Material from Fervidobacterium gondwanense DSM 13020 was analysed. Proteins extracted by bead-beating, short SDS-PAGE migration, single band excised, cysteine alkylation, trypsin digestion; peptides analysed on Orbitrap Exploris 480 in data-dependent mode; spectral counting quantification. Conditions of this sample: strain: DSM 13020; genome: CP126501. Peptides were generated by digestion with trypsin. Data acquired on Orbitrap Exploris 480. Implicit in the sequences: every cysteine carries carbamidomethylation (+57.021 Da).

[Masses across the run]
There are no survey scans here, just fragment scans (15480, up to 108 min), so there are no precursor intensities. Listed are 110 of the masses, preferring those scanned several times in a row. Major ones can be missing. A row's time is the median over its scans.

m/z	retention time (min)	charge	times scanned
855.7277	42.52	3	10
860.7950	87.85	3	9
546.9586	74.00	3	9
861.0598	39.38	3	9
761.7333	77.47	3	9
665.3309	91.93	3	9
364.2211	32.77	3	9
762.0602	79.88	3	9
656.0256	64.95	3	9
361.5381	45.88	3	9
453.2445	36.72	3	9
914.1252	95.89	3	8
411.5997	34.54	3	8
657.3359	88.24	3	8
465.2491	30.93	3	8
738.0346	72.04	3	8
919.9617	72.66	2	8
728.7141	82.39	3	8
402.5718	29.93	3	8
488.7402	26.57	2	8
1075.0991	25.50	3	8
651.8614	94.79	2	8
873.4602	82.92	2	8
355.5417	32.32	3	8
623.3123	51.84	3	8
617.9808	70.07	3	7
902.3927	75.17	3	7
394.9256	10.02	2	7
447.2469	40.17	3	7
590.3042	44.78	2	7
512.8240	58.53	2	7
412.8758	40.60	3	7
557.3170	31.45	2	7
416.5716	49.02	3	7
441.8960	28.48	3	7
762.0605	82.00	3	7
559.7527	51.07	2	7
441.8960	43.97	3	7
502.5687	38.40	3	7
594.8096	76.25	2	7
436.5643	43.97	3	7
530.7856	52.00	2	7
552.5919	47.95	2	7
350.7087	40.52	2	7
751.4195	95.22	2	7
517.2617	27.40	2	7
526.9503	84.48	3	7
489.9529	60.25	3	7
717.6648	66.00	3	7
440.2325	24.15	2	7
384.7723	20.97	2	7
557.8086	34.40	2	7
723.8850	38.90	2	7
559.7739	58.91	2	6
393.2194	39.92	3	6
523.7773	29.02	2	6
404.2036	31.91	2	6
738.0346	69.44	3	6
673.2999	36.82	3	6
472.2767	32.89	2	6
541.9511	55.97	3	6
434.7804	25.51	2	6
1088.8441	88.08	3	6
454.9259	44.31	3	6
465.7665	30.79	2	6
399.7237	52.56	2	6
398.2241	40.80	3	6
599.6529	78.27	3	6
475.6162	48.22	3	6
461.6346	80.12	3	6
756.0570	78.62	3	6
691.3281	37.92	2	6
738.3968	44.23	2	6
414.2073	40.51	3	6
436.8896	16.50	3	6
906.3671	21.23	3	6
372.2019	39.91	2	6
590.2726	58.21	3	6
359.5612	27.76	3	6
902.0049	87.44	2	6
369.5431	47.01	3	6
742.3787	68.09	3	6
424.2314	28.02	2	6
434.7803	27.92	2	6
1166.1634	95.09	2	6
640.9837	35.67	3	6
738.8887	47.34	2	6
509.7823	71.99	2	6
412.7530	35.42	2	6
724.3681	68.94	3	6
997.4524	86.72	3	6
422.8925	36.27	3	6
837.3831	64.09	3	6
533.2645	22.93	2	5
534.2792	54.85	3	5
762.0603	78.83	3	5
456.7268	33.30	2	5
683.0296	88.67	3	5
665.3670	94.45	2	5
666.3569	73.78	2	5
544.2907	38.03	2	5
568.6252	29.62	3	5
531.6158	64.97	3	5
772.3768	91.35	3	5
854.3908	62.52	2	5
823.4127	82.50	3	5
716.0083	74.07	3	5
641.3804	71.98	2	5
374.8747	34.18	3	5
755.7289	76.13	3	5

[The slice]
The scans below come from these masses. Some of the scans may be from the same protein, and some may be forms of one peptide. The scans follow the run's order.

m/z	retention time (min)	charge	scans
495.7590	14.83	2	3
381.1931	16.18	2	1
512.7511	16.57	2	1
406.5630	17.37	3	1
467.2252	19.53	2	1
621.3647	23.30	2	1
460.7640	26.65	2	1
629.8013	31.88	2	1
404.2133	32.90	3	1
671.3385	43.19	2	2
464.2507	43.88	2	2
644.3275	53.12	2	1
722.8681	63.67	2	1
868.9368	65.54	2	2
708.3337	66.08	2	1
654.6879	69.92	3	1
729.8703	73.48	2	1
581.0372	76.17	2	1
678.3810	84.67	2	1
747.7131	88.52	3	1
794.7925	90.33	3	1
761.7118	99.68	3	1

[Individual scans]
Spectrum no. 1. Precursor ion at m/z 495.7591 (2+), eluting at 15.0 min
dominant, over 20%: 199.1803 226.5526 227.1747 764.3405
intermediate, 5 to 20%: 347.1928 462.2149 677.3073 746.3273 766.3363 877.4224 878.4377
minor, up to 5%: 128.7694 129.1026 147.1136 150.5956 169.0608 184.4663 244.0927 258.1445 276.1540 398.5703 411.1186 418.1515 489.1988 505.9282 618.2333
Fragment annotation: 147.1136 y1 +K, 276.1540 y2 +E, 347.1928 y3 +A, 764.3405 y7, 877.4224 y8 +I, 227.1747 b2 +II, 129.1026 y1-18, 258.1445 y2-18, 746.3273 y7-18, 199.1803 a2
Top candidate: IINSSEAEK
Reliability: 95%
Source protein: Monosaccharide ABC transporter substrate-binding protein, CUT2 family (SAMN02745226_00333, A0A1M7RY77)

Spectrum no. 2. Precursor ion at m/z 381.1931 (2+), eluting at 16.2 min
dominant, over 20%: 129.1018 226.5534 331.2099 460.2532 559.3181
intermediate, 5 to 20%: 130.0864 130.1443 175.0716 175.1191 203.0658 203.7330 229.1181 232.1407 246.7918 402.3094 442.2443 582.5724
Fragment annotation: 175.1191 y1 +R, 232.1407 y2 +G, 331.2099 y3 +V, 460.2532 y4 +E, 559.3181 y5 +V, 203.0658 b2 +DS, 442.2443 y4-18, 175.0716 a2, 229.1181 int. VE
Top candidate: DSVEVGR
Reliability: 99%
Source protein: Monosaccharide ABC transporter substrate-binding protein, CUT2 family (SAMN02745226_00333, A0A1M7RY77)

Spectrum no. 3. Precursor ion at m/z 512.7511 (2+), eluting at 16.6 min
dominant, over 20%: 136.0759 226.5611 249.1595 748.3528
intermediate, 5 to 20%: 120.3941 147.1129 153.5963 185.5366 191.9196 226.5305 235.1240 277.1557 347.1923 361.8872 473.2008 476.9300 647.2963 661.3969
Fragment annotation: 147.1129 y1 +K, 347.1923 y3 +AE, 647.2963 y6 +GQD, 748.3528 y7 +T, 277.1557 b2 +YI, 249.1595 a2, 136.0759 Y immonium
Top candidate: YITGQDAEK
Reliability: 99%
Source protein: Monosaccharide ABC transporter substrate-binding protein, CUT2 family (SAMN02745226_00333, A0A1M7RY77)

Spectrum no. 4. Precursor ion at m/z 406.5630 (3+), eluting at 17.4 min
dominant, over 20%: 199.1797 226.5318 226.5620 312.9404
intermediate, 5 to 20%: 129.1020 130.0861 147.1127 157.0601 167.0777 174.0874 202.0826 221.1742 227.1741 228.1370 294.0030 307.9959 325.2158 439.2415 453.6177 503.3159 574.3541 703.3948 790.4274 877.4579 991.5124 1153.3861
Compared with scan 1, this peptide measures about 227.16 Da heavier. The peaks in common include that scan's b2 and y1. Shifted by that mass: that scan's y2 to 503.3159 (y4 here), y3 to 574.3541 (y5 here), y7 to 991.5124 (y9 here).
Fragment annotation: 147.1127 y1 +K, 503.3159 y4 +EKV, 574.3541 y5 +A, 703.3948 y6 +E, 790.4274 y7 +S, 877.4579 y8 +S, 991.5124 y9 +N, 227.1741 b2 +II, 129.1020 y1-18, 130.0861 y1-17, 199.1797 a2
Top candidate: IINSSEAEKVK
Reliability: 99%
Source protein: Monosaccharide ABC transporter substrate-binding protein, CUT2 family (SAMN02745226_00333, A0A1M7RY77)

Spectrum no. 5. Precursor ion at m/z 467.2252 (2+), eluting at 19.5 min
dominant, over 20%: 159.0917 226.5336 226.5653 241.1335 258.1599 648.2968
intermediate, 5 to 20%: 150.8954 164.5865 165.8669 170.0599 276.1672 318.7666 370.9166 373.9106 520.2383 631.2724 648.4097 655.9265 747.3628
Fragment annotation: 276.1672 y2 +TR, 520.2383 y4 +DE, 648.2968 y5 +Q, 747.3628 y6 +V, 631.2724 y5-17, 258.1599 a2, 159.0917 W immonium
Top candidate: WVQDETR
Reliability: 99%
Source protein: Monosaccharide ABC transporter substrate-binding protein, CUT2 family (SAMN02745226_00333, A0A1M7RY77)

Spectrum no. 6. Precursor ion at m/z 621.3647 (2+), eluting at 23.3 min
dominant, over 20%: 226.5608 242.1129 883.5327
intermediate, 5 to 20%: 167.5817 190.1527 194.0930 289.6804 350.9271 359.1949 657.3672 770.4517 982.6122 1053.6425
Fragment annotation: 657.3672 y5, 770.4517 y6 +L, 883.5327 y7 +I, 982.6122 y8 +V, 1053.6425 y9 +A, 359.1949 b4, 242.1129 b3-18
Top candidate: STAVILRPEQK
Reliability: 99%
Source protein: Phosphoesterase (SAMN02745226_01347, A0A1M7SYC9)

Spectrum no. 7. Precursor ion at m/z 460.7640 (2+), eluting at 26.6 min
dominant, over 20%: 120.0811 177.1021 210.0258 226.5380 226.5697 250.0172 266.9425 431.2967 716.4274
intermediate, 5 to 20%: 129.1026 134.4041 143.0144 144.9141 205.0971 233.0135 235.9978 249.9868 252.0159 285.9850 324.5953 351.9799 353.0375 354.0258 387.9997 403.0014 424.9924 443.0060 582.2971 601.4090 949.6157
Fragment annotation: 431.2967 y4, 601.4090 y6 +GL, 716.4274 y7 +D, 205.0971 b2 +GF, 129.1026 y1-18, 177.1021 a2, 120.0811 F immonium
Top candidate: GFDGLVGKK
Reliability: 65%
Source protein: Amino acid ABC transporter substrate-binding protein, PAAT family (SAMN02745226_01011, A0A1M7SKQ6), if the peptide is right

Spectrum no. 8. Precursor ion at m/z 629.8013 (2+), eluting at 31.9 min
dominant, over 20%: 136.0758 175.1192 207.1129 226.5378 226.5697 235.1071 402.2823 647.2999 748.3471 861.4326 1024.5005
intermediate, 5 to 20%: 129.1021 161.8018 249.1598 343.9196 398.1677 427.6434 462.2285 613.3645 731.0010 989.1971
Fragment annotation: 462.2285 y4, 647.2999 y6 +GQ, 748.3471 y7 +T, 861.4326 y8 +I, 1024.5005 y9 +Y, 235.1071 b2 +AY, 398.1677 b3 +Y, 129.1021 y1-18, 207.1129 a2, 136.0758 Y immonium
Top candidate: AYYITGQDAEK
Reliability: 99%
Source protein: Monosaccharide ABC transporter substrate-binding protein, CUT2 family (SAMN02745226_00333, A0A1M7RY77)

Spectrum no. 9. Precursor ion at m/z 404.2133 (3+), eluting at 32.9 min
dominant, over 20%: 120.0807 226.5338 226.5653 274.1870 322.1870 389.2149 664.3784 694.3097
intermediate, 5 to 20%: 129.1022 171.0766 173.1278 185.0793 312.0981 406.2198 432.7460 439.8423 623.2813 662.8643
Fragment annotation: 274.1870 y2 +VR, 389.2149 y3 +D, 664.3784 y5 +FK, 432.7460 y7^2+ +TV, 694.3097 b6, 120.0807 F immonium
Top candidate: QSMTVFKDVR
Reliability: 99%
Source protein: Monosaccharide ABC transporter substrate-binding protein, CUT2 family (SAMN02745226_00333, A0A1M7RY77)

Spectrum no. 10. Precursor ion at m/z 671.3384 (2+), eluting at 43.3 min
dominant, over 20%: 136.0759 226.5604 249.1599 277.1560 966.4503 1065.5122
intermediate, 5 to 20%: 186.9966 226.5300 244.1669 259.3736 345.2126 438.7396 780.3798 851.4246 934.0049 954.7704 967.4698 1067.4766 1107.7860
Fragment annotation: 244.1669 y2 +PK, 345.2126 y3 +T, 780.3798 y7, 851.4246 y8 +A, 966.4503 y9 +D, 1065.5122 y10 +V, 277.1560 b2 +YI, 249.1599 a2, 136.0759 Y immonium
Top candidate: YIVDANTGYTPK
Reliability: 99%
Source protein: Dipeptide epimerase (SAMN02745226_00301, A0A1M7RXP0)

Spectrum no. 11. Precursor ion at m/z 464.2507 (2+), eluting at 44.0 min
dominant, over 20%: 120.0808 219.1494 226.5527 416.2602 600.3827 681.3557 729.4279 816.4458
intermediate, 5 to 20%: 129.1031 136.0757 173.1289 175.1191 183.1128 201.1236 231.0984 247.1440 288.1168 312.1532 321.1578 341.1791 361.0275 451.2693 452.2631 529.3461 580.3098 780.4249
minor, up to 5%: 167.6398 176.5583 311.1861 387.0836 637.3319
Fragment annotation: 175.1191 y1 +R, 451.2693 y3 +IY, 580.3098 y4 +E, 681.3557 y5 +T, 341.1791 y5^2+, 780.4249 y6 +V, 247.1440 b2 +FV, 321.1578 y2-17, 219.1494 a2, 173.1289 int. VT-28, 183.1128 int. VT-18, 201.1236 int. VT, 231.0984 int. TE, 120.0808 F immonium, 136.0757 Y immonium
Top candidate: FVTEIYR
Reliability: 99%
Source protein: Dipeptide epimerase (SAMN02745226_00301, A0A1M7RXP0)

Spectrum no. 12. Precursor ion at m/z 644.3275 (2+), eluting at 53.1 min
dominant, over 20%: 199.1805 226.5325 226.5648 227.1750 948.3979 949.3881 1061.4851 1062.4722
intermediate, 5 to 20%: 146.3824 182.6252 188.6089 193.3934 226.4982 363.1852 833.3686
Fragment annotation: 363.1852 y3 +SEK, 833.3686 y7, 948.3979 y8 +D, 1061.4851 y9 +I, 227.1750 b2 +IL, 199.1805 a2
Top candidate: ILIDSGYYSEK
Reliability: 90%
Source protein: Monosaccharide ABC transporter substrate-binding protein, CUT2 family (SAMN02745226_00333, A0A1M7RY77)

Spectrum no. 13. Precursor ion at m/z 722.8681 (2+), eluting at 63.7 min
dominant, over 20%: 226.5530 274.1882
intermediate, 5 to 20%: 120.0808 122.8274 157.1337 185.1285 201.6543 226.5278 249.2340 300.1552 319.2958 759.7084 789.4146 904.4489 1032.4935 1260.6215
Fragment annotation: 274.1882 y2 +VR, 789.4146 y7, 904.4489 y8 +D, 1032.4935 y10 +GA, 1260.6215 y12 +DL, 185.1285 b2 +AI, 300.1552 b3 +D, 157.1337 a2
Top candidate: AIDLGADGIETDVR
Reliability: 90%
Source protein: Glycerophosphoryl diester phosphodiesterase (SAMN02745226_00603, A0A1M7S6V4)

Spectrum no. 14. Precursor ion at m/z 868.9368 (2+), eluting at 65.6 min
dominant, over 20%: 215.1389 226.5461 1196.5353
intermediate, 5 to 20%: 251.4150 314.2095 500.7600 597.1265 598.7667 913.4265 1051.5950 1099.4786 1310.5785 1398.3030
Fragment annotation: 913.4265 y8, 1099.4786 y10 +GE, 1196.5353 y11 +P, 598.7667 y11^2+, 1310.5785 y12 +N, 215.1389 b2 +TL, 314.2095 b3 +V
Top candidate: TLVINPGESCGYLTGR
Reliability: 90%
Source protein: Phosphoesterase (SAMN02745226_01347, A0A1M7SYC9)

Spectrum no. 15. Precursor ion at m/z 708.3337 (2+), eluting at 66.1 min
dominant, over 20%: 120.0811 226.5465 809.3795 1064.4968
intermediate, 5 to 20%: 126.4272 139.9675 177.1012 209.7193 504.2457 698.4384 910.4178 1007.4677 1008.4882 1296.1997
Fragment annotation: 809.3795 y7, 910.4178 y8 +T, 1007.4677 y9 +P, 504.2457 y9^2+, 1064.4968 y10 +G, 177.1012 a2, 120.0811 F immonium
Top candidate: GFFGPTGVDEAYR
Reliability: 90%
Source protein: Acetyltransferase (GNAT) family protein (SAMN02745226_01037, A0A1M7SLA4)

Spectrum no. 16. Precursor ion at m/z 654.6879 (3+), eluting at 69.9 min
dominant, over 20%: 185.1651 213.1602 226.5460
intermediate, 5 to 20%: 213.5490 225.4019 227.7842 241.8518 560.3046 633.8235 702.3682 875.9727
Fragment annotation: 560.3046 y6, 702.3682 y8 +AA, 633.8235 y14^2+, 213.1602 b2 +VL, 185.1651 a2
Top candidate: VLIICPHDAVAAAAAAEAAK
Reliability: 60%
Source protein: Monosaccharide ABC transporter substrate-binding protein, CUT2 family (SAMN02745226_00333, A0A1M7RY77), if the peptide is right

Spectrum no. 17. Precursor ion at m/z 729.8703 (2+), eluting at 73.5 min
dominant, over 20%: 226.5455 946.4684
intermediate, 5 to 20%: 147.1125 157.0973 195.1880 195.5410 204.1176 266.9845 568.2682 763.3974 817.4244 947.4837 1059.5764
Fragment annotation: 147.1125 y1 +K, 817.4244 y7, 946.4684 y8 +E, 157.0973 b2 +VG
Top candidate: VGENLEEDIEAIK
Reliability: 90%
Source protein: Dipeptide epimerase (SAMN02745226_00301, A0A1M7RXP0)

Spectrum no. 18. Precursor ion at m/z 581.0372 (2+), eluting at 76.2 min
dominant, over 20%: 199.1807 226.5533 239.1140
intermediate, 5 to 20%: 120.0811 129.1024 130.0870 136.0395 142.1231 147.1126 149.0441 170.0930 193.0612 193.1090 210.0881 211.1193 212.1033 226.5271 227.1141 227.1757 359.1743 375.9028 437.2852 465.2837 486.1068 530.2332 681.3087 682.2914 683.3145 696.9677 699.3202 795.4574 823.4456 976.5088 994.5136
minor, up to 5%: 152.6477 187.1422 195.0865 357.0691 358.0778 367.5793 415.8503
Fragment annotation: nothing assigned
Top candidate: unidentified

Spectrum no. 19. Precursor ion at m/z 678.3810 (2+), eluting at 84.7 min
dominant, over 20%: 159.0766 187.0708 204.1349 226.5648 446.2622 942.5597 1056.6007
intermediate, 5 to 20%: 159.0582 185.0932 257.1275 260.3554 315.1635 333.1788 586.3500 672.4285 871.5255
Fragment annotation: 204.1349 y2 +GK, 333.1788 y3 +E, 446.2622 y4 +I, 672.4285 y6 +LL, 871.5255 y8 +AQ, 942.5597 y9 +A, 1056.6007 y10 +N, 187.0708 b2 +DA, 315.1635 y3-18, 159.0766 a2
Top candidate: DAINAAQLLIEGK
Reliability: 99%
Source protein: Monosaccharide ABC transporter substrate-binding protein, CUT2 family (SAMN02745226_00333, A0A1M7RY77)

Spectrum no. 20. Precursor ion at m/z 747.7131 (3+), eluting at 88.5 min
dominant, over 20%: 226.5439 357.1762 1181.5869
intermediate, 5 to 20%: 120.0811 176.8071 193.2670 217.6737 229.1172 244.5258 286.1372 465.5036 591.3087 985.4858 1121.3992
Fragment annotation: 985.4858 y9, 1181.5869 y11 +PV, 591.3087 y11^2+, 357.1762 b4, 229.1172 int. ID, 286.1372 int. GID, 120.0811 F immonium
Top candidate: AGIDISVFEQPVGMHDIDGLK
Reliability: 60%
Source protein: Dipeptide epimerase (SAMN02745226_00301, A0A1M7RXP0), if the peptide is right

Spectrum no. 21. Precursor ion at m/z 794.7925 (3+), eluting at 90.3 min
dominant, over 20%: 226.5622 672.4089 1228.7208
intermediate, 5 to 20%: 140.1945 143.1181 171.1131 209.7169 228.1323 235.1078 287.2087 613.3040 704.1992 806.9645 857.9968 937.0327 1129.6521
Fragment annotation: 672.4089 y6, 1129.6521 y10, 1228.7208 y11 +V, 806.9645 y15^2+, 171.1131 b2 +VA, 143.1181 a2
Top candidate: VAVQLGTTGDLVVSEIKGIEVVR
Reliability: 60%
Source protein: Amino acid ABC transporter substrate-binding protein, PAAT family (SAMN02745226_01011, A0A1M7SKQ6), if the peptide is right

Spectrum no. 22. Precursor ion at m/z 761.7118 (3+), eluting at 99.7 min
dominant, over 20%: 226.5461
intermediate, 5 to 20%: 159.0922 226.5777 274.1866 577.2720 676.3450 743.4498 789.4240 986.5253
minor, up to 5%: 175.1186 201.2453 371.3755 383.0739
Fragment annotation: 175.1186 y1 +R, 274.1866 y2 +V, 577.2720 y5 +GMD, 676.3450 y6 +V, 789.4240 y7 +I
Top candidate: VSALMGFESVVNEMIVGMDVR
Reliability: 90%
Source protein: Dipeptide epimerase (SAMN02745226_00301, A0A1M7RXP0)

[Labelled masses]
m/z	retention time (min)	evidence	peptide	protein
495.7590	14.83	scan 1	IINSSEAEK	Monosaccharide ABC transporter substrate-binding protein, CUT2 family (A0A1M7RY77)
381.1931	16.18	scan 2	DSVEVGR	Monosaccharide ABC transporter substrate-binding protein, CUT2 family (A0A1M7RY77)
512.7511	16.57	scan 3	YITGQDAEK	Monosaccharide ABC transporter substrate-binding protein, CUT2 family (A0A1M7RY77)
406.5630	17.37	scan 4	IINSSEAEKVK	Monosaccharide ABC transporter substrate-binding protein, CUT2 family (A0A1M7RY77)
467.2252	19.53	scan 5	WVQDETR	Monosaccharide ABC transporter substrate-binding protein, CUT2 family (A0A1M7RY77)
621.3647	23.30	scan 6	STAVILRPEQK	Phosphoesterase (A0A1M7SYC9)
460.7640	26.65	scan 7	GFDGLVGKK (uncertain)	Amino acid ABC transporter substrate-binding protein, PAAT family (A0A1M7SKQ6), if the peptide is right
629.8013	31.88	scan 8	AYYITGQDAEK	Monosaccharide ABC transporter substrate-binding protein, CUT2 family (A0A1M7RY77)
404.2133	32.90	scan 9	QSMTVFKDVR	Monosaccharide ABC transporter substrate-binding protein, CUT2 family (A0A1M7RY77)
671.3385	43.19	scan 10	YIVDANTGYTPK	Dipeptide epimerase (A0A1M7RXP0)
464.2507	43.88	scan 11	FVTEIYR	Dipeptide epimerase (A0A1M7RXP0)
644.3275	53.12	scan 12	ILIDSGYYSEK	Monosaccharide ABC transporter substrate-binding protein, CUT2 family (A0A1M7RY77)
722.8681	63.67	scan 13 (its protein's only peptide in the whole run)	AIDLGADGIETDVR	Glycerophosphoryl diester phosphodiesterase (A0A1M7S6V4) (rests on one peptide)
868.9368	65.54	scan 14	TLVINPGESCGYLTGR	Phosphoesterase (A0A1M7SYC9)
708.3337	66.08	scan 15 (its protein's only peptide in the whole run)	GFFGPTGVDEAYR	Acetyltransferase (GNAT) family protein (A0A1M7SLA4) (rests on one peptide)
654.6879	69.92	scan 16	VLIICPHDAVAAAAAAEAAK (uncertain)	Monosaccharide ABC transporter substrate-binding protein, CUT2 family (A0A1M7RY77), if the peptide is right
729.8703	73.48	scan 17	VGENLEEDIEAIK	Dipeptide epimerase (A0A1M7RXP0)
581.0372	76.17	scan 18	unlabelled	-
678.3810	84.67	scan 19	DAINAAQLLIEGK	Monosaccharide ABC transporter substrate-binding protein, CUT2 family (A0A1M7RY77)
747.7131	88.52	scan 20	AGIDISVFEQPVGMHDIDGLK (uncertain)	Dipeptide epimerase (A0A1M7RXP0), if the peptide is right
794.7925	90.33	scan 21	VAVQLGTTGDLVVSEIKGIEVVR (uncertain)	Amino acid ABC transporter substrate-binding protein, PAAT family (A0A1M7SKQ6), if the peptide is right
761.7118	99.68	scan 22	VSALMGFESVVNEMIVGMDVR	Dipeptide epimerase (A0A1M7RXP0)

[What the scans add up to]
- Scans 1, 2, 3, 4, 5, 8, 9, 12 and 19: 9 peptides of Monosaccharide ABC transporter substrate-binding protein, CUT2 family (SAMN02745226_00333, A0A1M7RY77). These scans cover residues 37-43, 126-132, 185-195, 265-275, 286-295, 300-312 and 345-355 of its 359 residues. Scan 16 may belong here too.
- Scans 6 and 14: 2 peptides of Phosphoesterase (SAMN02745226_01347, A0A1M7SYC9). These scans cover residues 132-158 of its 165 residues.
- Scans 10, 11, 17 and 22: 4 peptides of Dipeptide epimerase (SAMN02745226_00301, A0A1M7RXP0). These scans cover residues 60-80, 162-174, 185-196 and 201-207 of its 342 residues. Scan 20 may belong here too.